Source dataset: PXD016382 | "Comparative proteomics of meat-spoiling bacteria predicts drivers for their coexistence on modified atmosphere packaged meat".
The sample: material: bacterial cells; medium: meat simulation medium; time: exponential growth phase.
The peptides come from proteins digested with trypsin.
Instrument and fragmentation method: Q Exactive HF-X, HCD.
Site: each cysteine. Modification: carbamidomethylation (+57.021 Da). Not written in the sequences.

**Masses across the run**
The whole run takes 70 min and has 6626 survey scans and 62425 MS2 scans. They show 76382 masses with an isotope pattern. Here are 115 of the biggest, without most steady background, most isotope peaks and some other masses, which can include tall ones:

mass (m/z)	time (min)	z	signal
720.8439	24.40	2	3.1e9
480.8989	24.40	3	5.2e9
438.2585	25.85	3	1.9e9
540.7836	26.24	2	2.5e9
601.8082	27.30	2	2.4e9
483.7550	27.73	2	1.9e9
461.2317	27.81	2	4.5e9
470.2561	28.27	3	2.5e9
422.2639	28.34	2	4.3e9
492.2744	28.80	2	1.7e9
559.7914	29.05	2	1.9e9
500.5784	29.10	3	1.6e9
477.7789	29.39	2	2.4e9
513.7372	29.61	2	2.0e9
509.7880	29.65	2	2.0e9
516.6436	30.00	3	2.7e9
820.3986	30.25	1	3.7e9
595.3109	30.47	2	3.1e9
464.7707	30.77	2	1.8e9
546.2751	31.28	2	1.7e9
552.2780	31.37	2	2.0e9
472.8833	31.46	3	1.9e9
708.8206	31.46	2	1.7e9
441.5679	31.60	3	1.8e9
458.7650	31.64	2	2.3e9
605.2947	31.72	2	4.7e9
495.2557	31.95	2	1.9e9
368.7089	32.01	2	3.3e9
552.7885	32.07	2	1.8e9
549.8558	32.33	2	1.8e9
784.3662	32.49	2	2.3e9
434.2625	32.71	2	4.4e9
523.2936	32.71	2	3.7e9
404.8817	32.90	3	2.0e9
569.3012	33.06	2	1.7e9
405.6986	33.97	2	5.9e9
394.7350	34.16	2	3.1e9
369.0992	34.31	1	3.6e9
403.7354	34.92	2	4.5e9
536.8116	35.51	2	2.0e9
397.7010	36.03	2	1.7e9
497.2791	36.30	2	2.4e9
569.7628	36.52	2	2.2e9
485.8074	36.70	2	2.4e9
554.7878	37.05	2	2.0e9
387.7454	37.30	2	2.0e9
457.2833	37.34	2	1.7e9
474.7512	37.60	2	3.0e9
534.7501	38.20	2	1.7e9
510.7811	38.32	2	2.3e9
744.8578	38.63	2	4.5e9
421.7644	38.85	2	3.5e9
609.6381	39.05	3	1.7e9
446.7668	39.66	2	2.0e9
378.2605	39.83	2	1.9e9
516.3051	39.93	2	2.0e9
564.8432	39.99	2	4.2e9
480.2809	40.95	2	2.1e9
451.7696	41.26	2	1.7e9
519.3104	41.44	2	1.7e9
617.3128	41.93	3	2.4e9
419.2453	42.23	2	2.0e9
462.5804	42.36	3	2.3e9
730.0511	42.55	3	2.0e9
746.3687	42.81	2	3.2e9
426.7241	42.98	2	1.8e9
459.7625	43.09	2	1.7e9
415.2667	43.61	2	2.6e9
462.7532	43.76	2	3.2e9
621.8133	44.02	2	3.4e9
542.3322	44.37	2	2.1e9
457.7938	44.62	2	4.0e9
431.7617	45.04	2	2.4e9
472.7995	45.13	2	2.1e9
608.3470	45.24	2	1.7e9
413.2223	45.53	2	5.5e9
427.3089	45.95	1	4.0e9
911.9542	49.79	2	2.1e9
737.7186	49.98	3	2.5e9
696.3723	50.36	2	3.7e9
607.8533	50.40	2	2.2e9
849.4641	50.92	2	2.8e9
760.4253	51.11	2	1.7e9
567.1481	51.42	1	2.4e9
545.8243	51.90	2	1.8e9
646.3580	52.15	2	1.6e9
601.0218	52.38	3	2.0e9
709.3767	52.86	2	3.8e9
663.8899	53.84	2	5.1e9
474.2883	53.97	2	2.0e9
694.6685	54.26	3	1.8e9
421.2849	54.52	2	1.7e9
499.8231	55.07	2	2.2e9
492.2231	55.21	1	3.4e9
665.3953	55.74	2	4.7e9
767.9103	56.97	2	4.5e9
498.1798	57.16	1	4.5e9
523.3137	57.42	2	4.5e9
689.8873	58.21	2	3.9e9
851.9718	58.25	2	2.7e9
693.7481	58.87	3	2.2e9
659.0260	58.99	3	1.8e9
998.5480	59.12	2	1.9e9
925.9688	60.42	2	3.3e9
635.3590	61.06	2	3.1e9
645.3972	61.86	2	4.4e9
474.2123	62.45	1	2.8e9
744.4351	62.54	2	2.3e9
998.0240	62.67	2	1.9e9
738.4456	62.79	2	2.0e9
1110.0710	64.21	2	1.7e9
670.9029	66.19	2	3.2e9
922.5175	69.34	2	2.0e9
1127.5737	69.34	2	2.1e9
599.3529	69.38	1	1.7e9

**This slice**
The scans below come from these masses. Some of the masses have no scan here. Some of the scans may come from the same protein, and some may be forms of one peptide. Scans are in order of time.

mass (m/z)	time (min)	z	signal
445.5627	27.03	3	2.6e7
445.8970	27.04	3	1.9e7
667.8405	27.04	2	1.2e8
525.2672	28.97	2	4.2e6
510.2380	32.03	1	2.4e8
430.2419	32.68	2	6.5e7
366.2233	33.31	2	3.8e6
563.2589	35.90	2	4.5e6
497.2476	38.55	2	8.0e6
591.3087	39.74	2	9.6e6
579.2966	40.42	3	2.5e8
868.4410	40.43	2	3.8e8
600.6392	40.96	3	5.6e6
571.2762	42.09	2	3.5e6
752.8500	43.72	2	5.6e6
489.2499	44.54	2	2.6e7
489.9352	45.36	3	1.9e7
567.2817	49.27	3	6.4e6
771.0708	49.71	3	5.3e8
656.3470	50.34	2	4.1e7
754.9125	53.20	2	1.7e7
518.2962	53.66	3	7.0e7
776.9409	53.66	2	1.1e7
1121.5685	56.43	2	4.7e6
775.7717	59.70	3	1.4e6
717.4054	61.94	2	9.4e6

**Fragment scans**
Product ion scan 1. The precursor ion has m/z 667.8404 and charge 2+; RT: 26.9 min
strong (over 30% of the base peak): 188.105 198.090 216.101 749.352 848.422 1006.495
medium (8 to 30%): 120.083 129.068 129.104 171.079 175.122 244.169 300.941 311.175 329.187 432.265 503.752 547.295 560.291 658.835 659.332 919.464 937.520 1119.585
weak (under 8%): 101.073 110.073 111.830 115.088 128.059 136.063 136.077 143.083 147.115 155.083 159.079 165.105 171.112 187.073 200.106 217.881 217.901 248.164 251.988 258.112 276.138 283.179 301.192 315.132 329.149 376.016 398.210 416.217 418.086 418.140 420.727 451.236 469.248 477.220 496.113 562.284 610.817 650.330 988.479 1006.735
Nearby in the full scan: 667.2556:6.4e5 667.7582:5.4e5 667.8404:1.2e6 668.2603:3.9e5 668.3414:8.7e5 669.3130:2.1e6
Interpretation: NTISAVSDDKER, probability 0.99
From: Pseudouridine synthase (RAK27_17460, A0AAW9KBC3)
Peak annotations: 1006.495: y9; 216.101: b2; 749.352: y6; 848.422: y7; 188.105: a2; 198.090: b2-H2O; 919.464: y8; 1119.585: y10; 560.291: y10²⁺; 311.175: b3-H2O; 659.332: precursor-NH3²⁺; 329.187: b3; 503.752: y9²⁺; 432.265: y3; 658.835: precursor-H2O²⁺; 547.295: y4; 175.122: y1; 469.248: b5-H2O; 610.817: y11²⁺; 416.217: b4; 451.236: y8-H2O²⁺; 398.210: b4-H2O; 159.079: SA internal; 301.192: a3; 988.479: y9-H2O

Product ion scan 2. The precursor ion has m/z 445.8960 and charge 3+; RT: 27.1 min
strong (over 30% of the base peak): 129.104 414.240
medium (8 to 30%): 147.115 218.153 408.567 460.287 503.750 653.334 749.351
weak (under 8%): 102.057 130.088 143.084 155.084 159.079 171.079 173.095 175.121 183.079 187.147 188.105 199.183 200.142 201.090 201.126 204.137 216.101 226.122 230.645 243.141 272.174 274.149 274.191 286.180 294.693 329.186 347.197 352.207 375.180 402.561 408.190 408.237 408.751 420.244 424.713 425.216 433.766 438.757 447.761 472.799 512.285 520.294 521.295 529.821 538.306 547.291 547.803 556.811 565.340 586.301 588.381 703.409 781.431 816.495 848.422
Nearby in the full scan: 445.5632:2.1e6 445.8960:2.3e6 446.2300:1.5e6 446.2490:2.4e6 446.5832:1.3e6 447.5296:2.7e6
Interpretation: NTISAVSDDKER via the M+1 peak, probability 0.60
From: Pseudouridine synthase (RAK27_17460, A0AAW9KBC3), if the peptide is right
Peak annotations: 749.351: y6; 503.750: y9²⁺; 329.186: b3; 188.105: a2; 425.216: y7²⁺+i; 102.057: E immonium; 424.713: y7²⁺; 216.101: b2; 848.422: y7; 375.180: y6²⁺; 175.121: y1; 274.149: y4²⁺; 547.291: y4

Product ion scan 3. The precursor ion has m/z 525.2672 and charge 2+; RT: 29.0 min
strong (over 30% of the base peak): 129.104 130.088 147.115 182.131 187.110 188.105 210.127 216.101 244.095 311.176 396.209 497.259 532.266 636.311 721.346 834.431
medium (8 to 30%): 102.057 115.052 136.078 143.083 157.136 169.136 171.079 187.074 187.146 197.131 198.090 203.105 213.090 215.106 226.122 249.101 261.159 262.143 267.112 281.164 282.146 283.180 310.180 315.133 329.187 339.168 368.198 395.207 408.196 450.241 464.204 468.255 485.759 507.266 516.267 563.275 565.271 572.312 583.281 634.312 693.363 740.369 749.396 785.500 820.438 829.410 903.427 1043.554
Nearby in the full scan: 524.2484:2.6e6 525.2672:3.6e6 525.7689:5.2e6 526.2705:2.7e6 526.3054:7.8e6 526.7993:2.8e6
Compared with scan 1, the neutral mass is about 285.15 Da lighter. The peaks in common include that scan's b2 and b3. Moved by the same mass: scan 1's y3 to 147.115 (y1 here), y4 to 262.143 (y2 here), y6 to 464.204 (y4 here), y7 to 563.275 (y5 here), y8 to 634.312 (y6 here).
Interpretation: NTISAVSDDK, probability 0.99
From: Pseudouridine synthase (RAK27_17460, A0AAW9KBC3)
Peak annotations: 721.346: y7; 129.104: y1-H2O; 834.431: y8; 216.101: b2; 147.115: y1; 188.105: a2; 130.088: y1-NH3; 311.176: b3-H2O; 464.204: y4; 198.090: b2-H2O; 634.312: y6; 262.143: y2; 563.275: y5; 329.187: b3
Another precursor seems to contribute: ETAIEVM[Oxidation]NK (2+, m/z 525.77): 261.159: y2; 408.196: y3; 507.266: y4; 636.311: y5; 749.396: y6; 820.438: y7

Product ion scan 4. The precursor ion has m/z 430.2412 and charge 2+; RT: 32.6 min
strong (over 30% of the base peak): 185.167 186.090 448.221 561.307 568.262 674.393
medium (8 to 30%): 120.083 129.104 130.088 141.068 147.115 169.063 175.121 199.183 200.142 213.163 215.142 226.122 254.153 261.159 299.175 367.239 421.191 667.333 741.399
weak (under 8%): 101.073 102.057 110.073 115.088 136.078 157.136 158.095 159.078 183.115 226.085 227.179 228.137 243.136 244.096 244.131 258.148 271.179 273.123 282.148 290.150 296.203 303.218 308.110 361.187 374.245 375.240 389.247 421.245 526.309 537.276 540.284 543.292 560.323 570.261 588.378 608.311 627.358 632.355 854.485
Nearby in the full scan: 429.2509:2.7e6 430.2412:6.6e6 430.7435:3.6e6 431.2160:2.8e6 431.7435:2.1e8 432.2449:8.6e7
Interpretation: ANLISADR, probability 0.99
From: Pseudouridine synthase (RAK27_17460, A0AAW9KBC3)
Peak annotations: 448.221: y4; 186.090: b2; 561.307: y5; 674.393: y6; 175.121: y1; 299.175: b3; 200.142: NL-CO internal; 169.063: b2-NH3; 141.068: SA-H2O internal; 199.183: LI-CO internal; 158.095: a2; 361.187: y3; 228.137: NL internal; 273.123: y2-NH3; 271.179: a3; 227.179: LI internal; 159.078: SA internal; 282.148: b3-NH3; 290.150: y2; 543.292: y5-H2O

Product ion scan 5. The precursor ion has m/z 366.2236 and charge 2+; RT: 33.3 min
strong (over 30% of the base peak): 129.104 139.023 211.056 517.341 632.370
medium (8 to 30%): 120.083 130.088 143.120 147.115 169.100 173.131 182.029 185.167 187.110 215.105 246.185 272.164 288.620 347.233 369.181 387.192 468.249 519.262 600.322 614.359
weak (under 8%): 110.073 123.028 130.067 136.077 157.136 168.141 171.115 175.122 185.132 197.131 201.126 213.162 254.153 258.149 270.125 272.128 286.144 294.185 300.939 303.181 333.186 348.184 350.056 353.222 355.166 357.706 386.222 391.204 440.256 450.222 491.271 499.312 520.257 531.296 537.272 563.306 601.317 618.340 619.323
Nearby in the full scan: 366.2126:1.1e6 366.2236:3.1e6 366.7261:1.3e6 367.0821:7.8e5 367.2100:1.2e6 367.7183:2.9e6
Interpretation: VN[Deamidated]GLTVK, probability 0.99
From: Pseudouridine synthase (RAK27_17460, A0AAW9KBC3)
Peak annotations: 632.370: y6; 517.341: y5; 129.104: y1-H2O; 147.115: y1; 187.110: a2; 130.088: y1-NH3; 246.185: y2; 347.233: y3; 215.105: b2; 614.359: y6-H2O; 387.192: N[Deamidated]GLT internal; 468.249: b5-H2O; 272.164: GLT internal; 254.153: GLT-H2O internal; 357.706: precursor-NH3²⁺; 286.144: N[Deamidated]GL internal; 272.128: b3

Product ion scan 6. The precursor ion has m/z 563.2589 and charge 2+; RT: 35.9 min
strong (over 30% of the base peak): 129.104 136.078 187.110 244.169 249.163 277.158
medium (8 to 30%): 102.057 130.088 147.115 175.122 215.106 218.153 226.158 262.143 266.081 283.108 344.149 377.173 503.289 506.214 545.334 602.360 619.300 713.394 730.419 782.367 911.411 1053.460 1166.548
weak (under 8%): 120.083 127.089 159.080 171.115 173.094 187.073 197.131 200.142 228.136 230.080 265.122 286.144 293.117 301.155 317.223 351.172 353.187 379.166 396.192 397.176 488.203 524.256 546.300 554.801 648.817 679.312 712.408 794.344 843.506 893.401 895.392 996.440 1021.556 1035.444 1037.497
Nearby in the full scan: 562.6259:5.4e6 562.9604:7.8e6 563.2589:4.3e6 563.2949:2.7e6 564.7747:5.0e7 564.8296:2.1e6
Interpretation: DVEYIEDDK, probability 0.99
From: Small ribosomal subunit protein uS8 (rpsH, A0AAW9K143)
Peak annotations: 187.110: a2; 136.078: Y immonium; 129.104: y1-H2O; 147.115: y1; 215.106: b2; 911.411: y7; 782.367: y6; 506.214: y4; 619.300: y5; 262.143: y2; 130.088: y1-NH3; 102.057: E immonium; 344.149: b3; 377.173: y3; 893.401: y7-H2O; 488.203: y4-H2O

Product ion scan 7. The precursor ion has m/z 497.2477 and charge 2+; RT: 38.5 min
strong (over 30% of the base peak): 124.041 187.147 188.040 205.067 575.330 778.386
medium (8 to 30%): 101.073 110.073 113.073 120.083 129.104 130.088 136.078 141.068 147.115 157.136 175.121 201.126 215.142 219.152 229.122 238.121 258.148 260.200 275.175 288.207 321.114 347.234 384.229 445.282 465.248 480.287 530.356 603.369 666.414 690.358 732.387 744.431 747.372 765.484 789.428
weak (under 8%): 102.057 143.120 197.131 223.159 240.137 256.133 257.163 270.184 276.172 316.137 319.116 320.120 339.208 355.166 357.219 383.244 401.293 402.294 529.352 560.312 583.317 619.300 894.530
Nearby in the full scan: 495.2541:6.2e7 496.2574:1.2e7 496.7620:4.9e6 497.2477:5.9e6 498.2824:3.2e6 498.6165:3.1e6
Interpretation: GM[Oxidation]VDPMSIK, probability 0.99
From: Pseudouridine synthase (RAK27_17460, A0AAW9KBC3)
Peak annotations: 575.330: y5; 205.067: b2; 147.115: y1; 129.104: y1-H2O; 789.428: y7; 465.248: precursor-CH4SO²⁺; 690.358: y6; 130.088: y1-NH3; 141.068: b2-CH4SO; 347.234: y3; 260.200: y2; 355.166: b4-CH4SO; 240.137: b3-CH4SO

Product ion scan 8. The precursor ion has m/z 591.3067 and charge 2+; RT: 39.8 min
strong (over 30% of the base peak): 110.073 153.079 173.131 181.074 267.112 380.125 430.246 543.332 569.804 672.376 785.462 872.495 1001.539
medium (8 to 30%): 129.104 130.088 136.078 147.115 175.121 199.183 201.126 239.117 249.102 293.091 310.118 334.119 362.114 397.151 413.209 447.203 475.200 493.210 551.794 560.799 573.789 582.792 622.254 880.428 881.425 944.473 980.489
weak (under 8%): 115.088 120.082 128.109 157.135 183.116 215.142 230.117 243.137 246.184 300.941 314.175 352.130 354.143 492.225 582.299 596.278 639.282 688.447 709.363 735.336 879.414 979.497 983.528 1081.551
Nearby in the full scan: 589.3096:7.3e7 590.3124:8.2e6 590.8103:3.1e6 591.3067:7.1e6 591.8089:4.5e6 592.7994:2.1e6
Interpretation: [Carbamyl]-HESLELPASR, probability 0.90
From: Small ribosomal subunit protein uS8 (rpsH, A0AAW9K143)
Peak annotations: 872.495: y8; 430.246: y4; 110.073: H immonium; 1001.539: y9; 672.376: y6; 543.332: y5; 181.074: b1; 153.079: a1; 785.462: y7; 173.131: SL-CO internal; 582.792: precursor-NH3²⁺; 310.118: b2; 201.126: SL internal; 175.121: y1; 397.151: b3; 983.528: y9-H2O; 639.282: b5; 183.116: SL-H2O internal; 492.225: b4-H2O; 215.142: LE-CO internal; 243.137: LE internal; 582.299: precursor-H2O²⁺

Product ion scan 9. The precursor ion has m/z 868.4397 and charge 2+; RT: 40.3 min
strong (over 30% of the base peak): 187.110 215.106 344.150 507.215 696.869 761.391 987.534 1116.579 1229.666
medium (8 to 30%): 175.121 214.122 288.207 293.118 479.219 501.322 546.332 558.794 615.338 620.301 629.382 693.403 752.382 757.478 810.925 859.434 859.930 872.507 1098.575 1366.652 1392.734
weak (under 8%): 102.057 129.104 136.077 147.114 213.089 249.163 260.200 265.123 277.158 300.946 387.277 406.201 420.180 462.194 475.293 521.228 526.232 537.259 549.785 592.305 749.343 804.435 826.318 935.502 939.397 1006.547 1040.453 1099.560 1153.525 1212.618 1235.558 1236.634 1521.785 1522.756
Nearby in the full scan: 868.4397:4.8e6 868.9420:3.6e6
Compared with scan 6, the neutral mass is about 610.36 Da heavier. The peaks in common include scan 6's b2 and b3. Moved by the same mass: that scan's y1 to 757.478 (y6 here), y2 to 872.507 (y7 here), y3 to 987.534 (y8 here), y4 to 1116.579 (y9 here), y5 to 1229.666 (y10 here).
Interpretation: DVEYIEDDKQNVIR, probability 0.99
From: Small ribosomal subunit protein uS8 (rpsH, A0AAW9K143)
Peak annotations: 344.150: b3; 1116.579: y9; 215.106: b2; 507.215: b4; 696.869: y11²⁺; 761.391: y12²⁺; 1229.666: y10; 187.110: a2; 987.534: y8; 757.478: y6; 175.121: y1; 1392.734: y11; 872.507: y7; 615.338: y10²⁺; 859.930: precursor-NH3²⁺; 629.382: y5; 288.207: y2; 752.382: y12-H2O²⁺; 859.434: precursor-H2O²⁺; 501.322: y4; 558.794: y9²⁺; 293.118: EY internal; 620.301: b5; 810.925: y13²⁺; 479.219: a4; 1098.575: y9-H2O; 214.122: NV internal; 249.163: YI-CO internal; 1521.785: y12; 136.077: Y immonium; 1099.560: y9-NH3; 265.123: EY-CO internal; 387.277: y3; 102.057: E immonium; 592.305: a5; 277.158: YI internal; 406.201: EYI internal; 749.343: b6; 549.785: y9-H2O²⁺; 521.228: YIED internal; 1235.558: b10

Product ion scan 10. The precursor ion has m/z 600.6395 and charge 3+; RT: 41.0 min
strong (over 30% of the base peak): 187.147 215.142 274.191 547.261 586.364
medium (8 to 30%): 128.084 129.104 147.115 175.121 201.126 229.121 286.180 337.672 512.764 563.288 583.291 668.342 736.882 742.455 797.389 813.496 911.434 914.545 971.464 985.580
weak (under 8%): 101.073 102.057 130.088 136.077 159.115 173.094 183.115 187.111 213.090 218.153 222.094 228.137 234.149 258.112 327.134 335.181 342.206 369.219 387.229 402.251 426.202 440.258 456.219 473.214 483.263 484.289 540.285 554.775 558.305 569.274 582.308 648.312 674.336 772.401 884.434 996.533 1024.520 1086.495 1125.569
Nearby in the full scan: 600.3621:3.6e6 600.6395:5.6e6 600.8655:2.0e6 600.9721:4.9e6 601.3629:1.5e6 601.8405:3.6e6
Interpretation: unassigned

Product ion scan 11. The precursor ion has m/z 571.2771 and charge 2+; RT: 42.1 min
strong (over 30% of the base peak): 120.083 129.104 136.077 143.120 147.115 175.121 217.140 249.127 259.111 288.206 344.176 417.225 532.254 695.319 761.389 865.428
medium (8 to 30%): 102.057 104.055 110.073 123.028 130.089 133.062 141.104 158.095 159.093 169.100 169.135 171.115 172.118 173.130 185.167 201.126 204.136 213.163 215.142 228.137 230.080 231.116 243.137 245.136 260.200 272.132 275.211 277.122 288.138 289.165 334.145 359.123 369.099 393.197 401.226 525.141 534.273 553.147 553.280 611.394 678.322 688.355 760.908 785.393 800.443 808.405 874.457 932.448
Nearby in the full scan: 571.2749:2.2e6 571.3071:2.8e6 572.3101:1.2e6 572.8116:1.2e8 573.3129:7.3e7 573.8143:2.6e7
Interpretation: unidentified

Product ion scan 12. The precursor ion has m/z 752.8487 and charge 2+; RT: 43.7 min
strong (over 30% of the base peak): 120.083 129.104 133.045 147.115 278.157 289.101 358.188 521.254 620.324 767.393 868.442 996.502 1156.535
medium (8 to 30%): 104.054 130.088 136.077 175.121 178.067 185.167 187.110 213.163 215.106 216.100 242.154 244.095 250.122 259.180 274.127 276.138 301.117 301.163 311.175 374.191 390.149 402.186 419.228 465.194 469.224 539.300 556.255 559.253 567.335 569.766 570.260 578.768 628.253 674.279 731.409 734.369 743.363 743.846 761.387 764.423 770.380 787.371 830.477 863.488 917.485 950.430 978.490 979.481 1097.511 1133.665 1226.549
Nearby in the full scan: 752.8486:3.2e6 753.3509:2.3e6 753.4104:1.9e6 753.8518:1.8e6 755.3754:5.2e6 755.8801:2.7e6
Interpretation: no peptide assigned

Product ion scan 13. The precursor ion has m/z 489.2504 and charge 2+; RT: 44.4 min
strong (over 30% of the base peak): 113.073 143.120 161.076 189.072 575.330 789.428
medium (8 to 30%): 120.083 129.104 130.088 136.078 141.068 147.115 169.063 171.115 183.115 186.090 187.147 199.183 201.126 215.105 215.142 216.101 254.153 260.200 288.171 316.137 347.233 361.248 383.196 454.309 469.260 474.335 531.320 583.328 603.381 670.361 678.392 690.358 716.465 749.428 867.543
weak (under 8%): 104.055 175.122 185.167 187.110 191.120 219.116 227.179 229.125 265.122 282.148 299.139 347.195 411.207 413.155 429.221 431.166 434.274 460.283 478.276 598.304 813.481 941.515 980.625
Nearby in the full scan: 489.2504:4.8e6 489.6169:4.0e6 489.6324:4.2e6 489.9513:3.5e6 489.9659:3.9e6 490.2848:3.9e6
Compared with scan 7, this peptide measures about 15.99 Da lighter. Shared peaks include that scan's y1, y2, y3, y5, y6 and y7. Moved by the same mass: scan 7's b2 to 189.072.
Interpretation: GMVDPMSIK, probability 0.99
From: Pseudouridine synthase (RAK27_17460, A0AAW9KBC3)
Peak annotations: 575.330: y5; 161.076: a2; 189.072: b2; 789.428: y7; 690.358: y6; 147.115: y1; 129.104: y1-H2O; 347.233: y3; 130.088: y1-NH3; 260.200: y2; 316.137: PMS internal; 288.171: y5²⁺; 429.221: PMSI internal; 104.055: M immonium; 478.276: y4; 431.166: DPMS internal

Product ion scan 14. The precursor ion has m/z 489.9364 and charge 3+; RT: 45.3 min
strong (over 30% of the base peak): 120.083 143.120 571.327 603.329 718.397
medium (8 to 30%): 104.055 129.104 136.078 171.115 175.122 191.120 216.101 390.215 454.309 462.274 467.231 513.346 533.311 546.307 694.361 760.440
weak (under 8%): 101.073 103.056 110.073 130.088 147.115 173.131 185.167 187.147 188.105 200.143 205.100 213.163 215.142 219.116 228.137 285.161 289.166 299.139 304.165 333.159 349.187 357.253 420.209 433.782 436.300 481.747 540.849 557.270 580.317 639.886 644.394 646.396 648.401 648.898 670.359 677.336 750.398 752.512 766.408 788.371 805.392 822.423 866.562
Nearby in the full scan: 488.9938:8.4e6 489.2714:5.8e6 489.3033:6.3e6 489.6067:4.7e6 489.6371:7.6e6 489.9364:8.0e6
Interpretation: RVVTDFFGGVSQR, probability 0.99
From: Pseudouridine synthase (RAK27_17460, A0AAW9KBC3)
Peak annotations: 120.083: F immonium; 603.329: y6; 571.327: b5; 718.397: b6; 390.215: y3; 175.122: y1; 546.307: y5; 750.398: y7; 101.073: Q immonium; 481.747: b9-NH3²⁺

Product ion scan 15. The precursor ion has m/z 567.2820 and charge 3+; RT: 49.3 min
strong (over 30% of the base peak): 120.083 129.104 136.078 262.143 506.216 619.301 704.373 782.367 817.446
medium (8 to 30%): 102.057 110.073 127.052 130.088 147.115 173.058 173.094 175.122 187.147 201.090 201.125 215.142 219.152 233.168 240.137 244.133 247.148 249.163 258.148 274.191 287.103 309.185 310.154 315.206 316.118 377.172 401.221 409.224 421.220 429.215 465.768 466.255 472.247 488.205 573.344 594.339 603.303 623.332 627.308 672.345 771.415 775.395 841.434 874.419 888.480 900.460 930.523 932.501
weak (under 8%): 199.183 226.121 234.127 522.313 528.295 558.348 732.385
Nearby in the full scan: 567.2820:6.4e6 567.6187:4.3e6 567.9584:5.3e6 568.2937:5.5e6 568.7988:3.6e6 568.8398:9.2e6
Compared with scan 6, this peptide measures about 574.32 Da heavier. Recurring here: that scan's y1, y2, y3, y4, y5 and y6.
Interpretation: EGFIKDVEYIEDDK, probability 0.99
From: Small ribosomal subunit protein uS8 (rpsH, A0AAW9K143)
Peak annotations: 136.078: Y immonium; 120.083: F immonium; 506.216: y4; 619.301: y5; 782.367: y6; 129.104: y1-H2O; 262.143: y2; 102.057: a1; 672.345: b6-H2O; 771.415: b7-H2O; 147.115: y1; 488.205: y4-H2O; 377.172: y3; 472.247: KDVE internal; 900.460: b8-H2O; 130.088: y1-NH3; 429.215: b4-H2O; 627.308: y10²⁺; 244.133: y2-H2O; 310.154: y5²⁺

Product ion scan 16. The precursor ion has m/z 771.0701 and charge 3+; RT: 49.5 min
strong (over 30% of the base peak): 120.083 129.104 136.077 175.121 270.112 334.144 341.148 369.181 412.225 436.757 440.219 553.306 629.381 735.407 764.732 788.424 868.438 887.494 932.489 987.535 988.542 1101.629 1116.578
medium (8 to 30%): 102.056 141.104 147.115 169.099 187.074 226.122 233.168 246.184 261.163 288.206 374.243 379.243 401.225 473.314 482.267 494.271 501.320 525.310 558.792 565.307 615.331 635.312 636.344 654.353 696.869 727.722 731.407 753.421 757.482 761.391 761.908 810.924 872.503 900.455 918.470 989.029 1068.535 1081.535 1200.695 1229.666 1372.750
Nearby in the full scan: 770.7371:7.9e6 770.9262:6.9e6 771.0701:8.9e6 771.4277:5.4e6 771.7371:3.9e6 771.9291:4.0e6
Interpretation: EGFIKDVEYIEDDKQNVIR via the M+1 peak, probability 0.99
From: Small ribosomal subunit protein uS8 (rpsH, A0AAW9K143)
Peak annotations: 988.542: y8+i; 764.732: precursor-H2O³⁺; 120.083: F immonium; 334.144: b3; 932.489: y15²⁺; 136.077: Y immonium; 1116.578: y9; 868.438: y14²⁺; 175.121: y1; 629.381: y5; 436.757: y7²⁺; 987.535: y8; 918.470: b8; 379.243: y6²⁺; 501.320: y4; 1081.535: b9; 187.074: b2; 233.168: FI-CO internal; 727.722: y18³⁺; 558.792: y9²⁺; 757.482: y6; 989.029: y16²⁺; 696.869: y11²⁺; 494.271: y8²⁺; 872.503: y7; 1068.535: b18²⁺; 810.924: y13²⁺; 615.331: y10²⁺; 288.206: y2; 761.391: y12²⁺; 261.163: FI internal; 102.056: a1; 1229.666: y10; 900.455: b8-H2O

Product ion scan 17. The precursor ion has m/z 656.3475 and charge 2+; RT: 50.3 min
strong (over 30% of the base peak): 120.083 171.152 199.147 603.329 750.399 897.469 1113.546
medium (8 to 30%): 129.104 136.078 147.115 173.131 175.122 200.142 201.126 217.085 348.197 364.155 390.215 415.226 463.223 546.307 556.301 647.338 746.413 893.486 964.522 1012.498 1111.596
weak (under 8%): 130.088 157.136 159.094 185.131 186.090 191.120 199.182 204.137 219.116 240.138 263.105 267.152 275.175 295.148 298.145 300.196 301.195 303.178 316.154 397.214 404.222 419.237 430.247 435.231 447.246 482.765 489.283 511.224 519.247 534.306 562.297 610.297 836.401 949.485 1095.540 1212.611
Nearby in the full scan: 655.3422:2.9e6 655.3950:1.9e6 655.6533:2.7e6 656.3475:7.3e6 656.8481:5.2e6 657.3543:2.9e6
Against scan 14, this peptide measures about 156.11 Da lighter. Recurring here: scan 14's y1, y3, y5, y6 and y7. Shifted by that mass: scan 14's b5 to 415.226 (b4 here), b6 to 562.297 (b5 here).
Interpretation: VVTDFFGGVSQR, probability 0.99
From: Pseudouridine synthase (RAK27_17460, A0AAW9KBC3)
Peak annotations: 171.152: a2; 1113.546: y10; 603.329: y6; 750.399: y7; 199.147: b2; 120.083: F immonium; 897.469: y8; 173.131: VT-CO internal; 1012.498: y9; 201.126: VT internal; 364.155: TDF internal; 390.215: y3; 546.307: y5; 217.085: TD internal; 647.338: precursor-H2O²⁺; 175.122: y1; 415.226: b4; 463.223: VTDF internal; 300.196: b3; 489.283: y4; 316.154: VTD internal; 267.152: FF-CO internal; 1095.540: y10-H2O; 397.214: b4-H2O; 298.145: VTD-H2O internal; 562.297: b5; 295.148: FF internal; 1212.611: y11; 263.105: DF internal; 511.224: TDFF internal

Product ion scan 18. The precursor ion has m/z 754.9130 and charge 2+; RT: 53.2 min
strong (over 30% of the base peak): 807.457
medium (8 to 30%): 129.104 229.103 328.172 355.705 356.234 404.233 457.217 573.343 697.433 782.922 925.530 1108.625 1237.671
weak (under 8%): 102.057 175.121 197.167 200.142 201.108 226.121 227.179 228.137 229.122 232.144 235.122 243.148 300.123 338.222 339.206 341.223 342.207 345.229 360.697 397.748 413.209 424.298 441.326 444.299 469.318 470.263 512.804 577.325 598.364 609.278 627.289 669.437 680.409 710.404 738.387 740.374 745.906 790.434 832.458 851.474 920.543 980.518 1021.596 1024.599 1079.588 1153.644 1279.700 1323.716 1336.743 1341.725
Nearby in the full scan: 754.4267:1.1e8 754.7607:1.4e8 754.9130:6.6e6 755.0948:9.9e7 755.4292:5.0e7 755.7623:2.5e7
Interpretation: QTSIVELTIYEGR, probability 0.90
From: Pseudouridine synthase (RAK27_17460, A0AAW9KBC3)
Peak annotations: 232.144: y2; 1079.588: y9; 980.518: y8; 745.906: precursor-H2O²⁺; 102.057: E immonium; 738.387: y6; 1279.700: y11; 413.209: b4-NH3; 300.123: b3-NH3; 175.121: y1; 851.474: y7

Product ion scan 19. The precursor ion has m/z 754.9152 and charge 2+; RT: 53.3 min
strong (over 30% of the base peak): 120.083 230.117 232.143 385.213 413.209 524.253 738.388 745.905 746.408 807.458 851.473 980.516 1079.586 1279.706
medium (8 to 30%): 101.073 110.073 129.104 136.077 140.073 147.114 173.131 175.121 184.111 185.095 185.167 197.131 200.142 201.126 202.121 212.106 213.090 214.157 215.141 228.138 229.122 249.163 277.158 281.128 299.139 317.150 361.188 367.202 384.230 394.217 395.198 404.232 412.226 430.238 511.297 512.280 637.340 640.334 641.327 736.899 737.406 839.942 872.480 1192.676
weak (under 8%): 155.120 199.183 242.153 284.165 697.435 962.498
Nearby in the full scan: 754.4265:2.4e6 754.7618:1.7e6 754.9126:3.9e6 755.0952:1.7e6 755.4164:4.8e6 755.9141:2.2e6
The same precursor as scan 18 and at about the same time. Shared peaks include scan 18's y1, y2, y6, y7, y8, y9 and y11.
Interpretation: QTSIVELTIYEGR, probability 0.99
From: Pseudouridine synthase (RAK27_17460, A0AAW9KBC3)
Peak annotations: 980.516: y8; 1079.586: y9; 746.408: precursor-H2O²⁺+i; 745.905: precursor-H2O²⁺; 738.388: y6; 851.473: y7; 1279.706: y11; 230.117: b2; 413.209: b4-NH3; 524.253: y4; 232.143: y2; 212.106: b2-H2O; 299.139: b3-H2O; 637.340: y5; 412.226: b4-H2O; 512.280: b5-NH3; 202.121: a2; 201.126: SI internal; 1192.676: y10; 101.073: a1; 229.122: VE internal; 213.090: b2-NH3; 173.131: SI-CO internal; 175.121: y1; 136.077: Y immonium; 197.131: LT-H2O internal; 249.163: IY-CO internal; 317.150: b3; 641.327: b6-NH3; 511.297: b5-H2O; 361.188: y3; 430.238: b4; 872.480: b8; 215.141: LT internal; 277.158: IY internal; 640.334: b6-H2O; 962.498: y8-H2O

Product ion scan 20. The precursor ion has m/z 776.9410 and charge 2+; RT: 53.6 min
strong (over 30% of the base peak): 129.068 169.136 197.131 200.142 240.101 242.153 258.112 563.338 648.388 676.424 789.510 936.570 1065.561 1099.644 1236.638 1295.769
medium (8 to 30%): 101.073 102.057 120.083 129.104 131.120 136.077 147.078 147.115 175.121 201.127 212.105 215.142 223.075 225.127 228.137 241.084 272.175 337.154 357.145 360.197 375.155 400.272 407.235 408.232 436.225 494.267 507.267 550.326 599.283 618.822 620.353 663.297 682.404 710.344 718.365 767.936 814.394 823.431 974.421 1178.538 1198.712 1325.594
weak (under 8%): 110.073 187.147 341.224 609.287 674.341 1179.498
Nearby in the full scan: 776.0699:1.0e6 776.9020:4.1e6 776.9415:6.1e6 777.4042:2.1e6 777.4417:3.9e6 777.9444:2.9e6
Interpretation: EQPVYFLLYKPR, probability 0.99
From: Pseudouridine synthase (RAK27_17460, A0AAW9KBC3)
Peak annotations: 648.388: y10²⁺; 1295.769: y10; 1099.644: y8; 936.570: y7; 169.136: PV-CO internal; 258.112: b2; 240.101: b2-H2O; 197.131: PV internal; 789.510: y6; 676.424: y5; 563.338: y4; 272.175: y2; 360.197: PVY internal; 241.084: b2-NH3; 102.057: a1; 400.272: y3; 550.326: y8²⁺; 436.225: b4-H2O; 120.083: F immonium; 136.077: Y immonium; 767.936: precursor-H2O²⁺; 175.121: y1; 507.267: PVYF internal; 337.154: b3-H2O; 1198.712: y9; 620.353: PVYFL internal; 101.073: Q immonium

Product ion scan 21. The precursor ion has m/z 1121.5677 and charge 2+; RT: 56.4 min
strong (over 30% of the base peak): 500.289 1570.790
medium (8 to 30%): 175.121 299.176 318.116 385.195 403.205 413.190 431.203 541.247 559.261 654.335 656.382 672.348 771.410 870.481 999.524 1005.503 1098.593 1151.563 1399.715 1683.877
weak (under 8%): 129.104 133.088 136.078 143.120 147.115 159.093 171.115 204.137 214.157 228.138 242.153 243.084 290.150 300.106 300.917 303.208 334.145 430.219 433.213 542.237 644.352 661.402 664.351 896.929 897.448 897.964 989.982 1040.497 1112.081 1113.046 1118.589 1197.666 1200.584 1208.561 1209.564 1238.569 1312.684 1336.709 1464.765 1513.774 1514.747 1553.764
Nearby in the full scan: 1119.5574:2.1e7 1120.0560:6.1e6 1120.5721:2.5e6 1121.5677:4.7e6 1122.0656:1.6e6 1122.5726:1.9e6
Interpretation: EMGIQIGNSDVVEVDGVPIDR, probability 0.99
From: Pseudouridine synthase (RAK27_17460, A0AAW9KBC3)
Peak annotations: 500.289: y4; 1570.790: y15; 656.382: y6; 999.524: y9; 771.410: y7; 1098.593: y10; 1399.715: y13; 175.121: y1; 413.190: b4-H2O; 1683.877: y16; 318.116: b3; 541.247: b5-H2O; 559.261: b5; 299.176: GIQ internal; 870.481: y8; 431.203: b4; 672.348: b6; 654.335: b6-H2O; 403.205: a4; 1312.684: y12; 1513.774: y14; 1113.046: precursor-NH3²⁺; 143.120: GI-CO internal; 542.237: b5-NH3; 242.153: IQ internal; 1197.666: y11; 644.352: a6; 430.219: MGIQ internal; 171.115: GI internal; 214.157: IQ-CO internal; 300.106: b3-H2O; 290.150: y2; 243.084: b2-H2O; 1553.764: y15-NH3; 897.964: y17-NH3²⁺

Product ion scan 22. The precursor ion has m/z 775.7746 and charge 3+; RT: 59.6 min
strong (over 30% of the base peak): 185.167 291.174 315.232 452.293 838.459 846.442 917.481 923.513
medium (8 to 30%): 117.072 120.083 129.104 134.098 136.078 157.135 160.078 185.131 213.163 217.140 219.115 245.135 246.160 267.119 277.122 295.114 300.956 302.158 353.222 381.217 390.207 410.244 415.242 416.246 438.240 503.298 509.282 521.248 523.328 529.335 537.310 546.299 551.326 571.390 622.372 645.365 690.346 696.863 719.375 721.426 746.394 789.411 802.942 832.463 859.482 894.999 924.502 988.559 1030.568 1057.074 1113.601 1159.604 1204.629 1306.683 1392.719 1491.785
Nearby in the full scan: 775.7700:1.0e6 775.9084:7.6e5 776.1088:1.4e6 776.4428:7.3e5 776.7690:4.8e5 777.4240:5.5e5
Interpretation: VLN[Ammonia-loss]GLGIAIVSTSEGVITDKEAR, probability 0.70
From: Small ribosomal subunit protein uS8 (rpsH, A0AAW9K143), if the peptide is right
Peak annotations: 838.459: y16²⁺; 185.167: a2; 923.513: y18²⁺; 746.394: y14²⁺; 802.942: y15²⁺; 696.863: y13²⁺; 832.463: y7; 1392.719: y13; 988.559: y9; 1057.074: y21²⁺; 213.163: b2; 537.310: b6; 246.160: y2; 1204.629: y11; 719.375: y6; 503.298: y4; 721.426: b8; 381.217: LN[Ammonia-loss]GL internal; 894.999: y17²⁺; 1491.785: y14; 1113.601: y22²⁺

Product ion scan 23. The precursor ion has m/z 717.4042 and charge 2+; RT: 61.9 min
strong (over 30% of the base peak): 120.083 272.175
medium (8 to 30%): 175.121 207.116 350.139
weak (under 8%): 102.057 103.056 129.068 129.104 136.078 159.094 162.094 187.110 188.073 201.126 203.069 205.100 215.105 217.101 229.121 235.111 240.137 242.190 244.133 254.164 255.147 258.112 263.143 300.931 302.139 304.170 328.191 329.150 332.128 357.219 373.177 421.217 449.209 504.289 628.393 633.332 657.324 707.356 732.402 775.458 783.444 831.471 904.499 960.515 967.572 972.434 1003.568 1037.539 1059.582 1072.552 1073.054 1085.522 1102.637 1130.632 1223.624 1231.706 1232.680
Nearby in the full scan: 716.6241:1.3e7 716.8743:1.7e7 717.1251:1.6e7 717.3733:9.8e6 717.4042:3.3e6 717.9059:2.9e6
Interpretation: AKNIGGEILAYVW, probability 0.65
From: Small ribosomal subunit protein uS8 (rpsH, A0AAW9K143), if the peptide is right
Peak annotations: 205.100: y1; 136.078: Y immonium; 304.170: y2; 967.572: b10; 1130.632: b11; 159.094: W immonium; 102.057: E immonium; 1102.637: a11; 783.444: b8

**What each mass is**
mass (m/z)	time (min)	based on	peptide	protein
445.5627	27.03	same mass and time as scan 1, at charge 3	NTISAVSDDKER	Pseudouridine synthase (A0AAW9KBC3)
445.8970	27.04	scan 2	NTISAVSDDKER via the M+1 peak (uncertain)	Pseudouridine synthase (A0AAW9KBC3), if the peptide is right
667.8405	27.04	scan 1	NTISAVSDDKER	Pseudouridine synthase (A0AAW9KBC3)
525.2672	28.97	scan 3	NTISAVSDDK	Pseudouridine synthase (A0AAW9KBC3)
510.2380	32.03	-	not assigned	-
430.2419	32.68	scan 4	ANLISADR	Pseudouridine synthase (A0AAW9KBC3)
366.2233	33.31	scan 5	VN[Deamidated]GLTVK	Pseudouridine synthase (A0AAW9KBC3)
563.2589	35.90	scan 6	DVEYIEDDK	rpsH
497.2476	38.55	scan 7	GM[Oxidation]VDPMSIK	Pseudouridine synthase (A0AAW9KBC3)
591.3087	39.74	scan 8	[Carbamyl]-HESLELPASR	rpsH
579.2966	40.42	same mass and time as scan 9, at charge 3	DVEYIEDDKQNVIR	rpsH
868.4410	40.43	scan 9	DVEYIEDDKQNVIR	rpsH
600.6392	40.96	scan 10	not assigned	-
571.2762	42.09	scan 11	not assigned	-
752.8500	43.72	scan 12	not assigned	-
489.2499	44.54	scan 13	GMVDPMSIK	Pseudouridine synthase (A0AAW9KBC3)
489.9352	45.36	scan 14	RVVTDFFGGVSQR	Pseudouridine synthase (A0AAW9KBC3)
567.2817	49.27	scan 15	EGFIKDVEYIEDDK	rpsH
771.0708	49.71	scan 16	EGFIKDVEYIEDDKQNVIR via the M+1 peak	rpsH
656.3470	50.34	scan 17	VVTDFFGGVSQR	Pseudouridine synthase (A0AAW9KBC3)
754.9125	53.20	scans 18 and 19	QTSIVELTIYEGR	Pseudouridine synthase (A0AAW9KBC3)
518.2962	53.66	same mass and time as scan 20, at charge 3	EQPVYFLLYKPR	Pseudouridine synthase (A0AAW9KBC3)
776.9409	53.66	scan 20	EQPVYFLLYKPR	Pseudouridine synthase (A0AAW9KBC3)
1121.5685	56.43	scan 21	EMGIQIGNSDVVEVDGVPIDR	Pseudouridine synthase (A0AAW9KBC3)
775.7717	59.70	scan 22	VLN[Ammonia-loss]GLGIAIVSTSEGVITDKEAR (uncertain)	rpsH, if the peptide is right
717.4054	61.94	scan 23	AKNIGGEILAYVW (uncertain)	rpsH, if the peptide is right

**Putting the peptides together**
- Scans 1, 3, 4, 5, 7, 13, 14, 17, 18, 19, 20 and 21: 10 peptides of Pseudouridine synthase (RAK27_17460, A0AAW9KBC3). These scans cover residues 30-94, 138-146, 164-171 and 174-186 of its 247 residues. Scan 2 may belong here too.
- Scans 6, 8, 9, 15 and 16: 5 peptides of Small ribosomal subunit protein uS8 (rpsH, A0AAW9K143). These scans cover residues 22-31 and 43-61 of its 132 residues. Scans 22 and 23 may belong here too.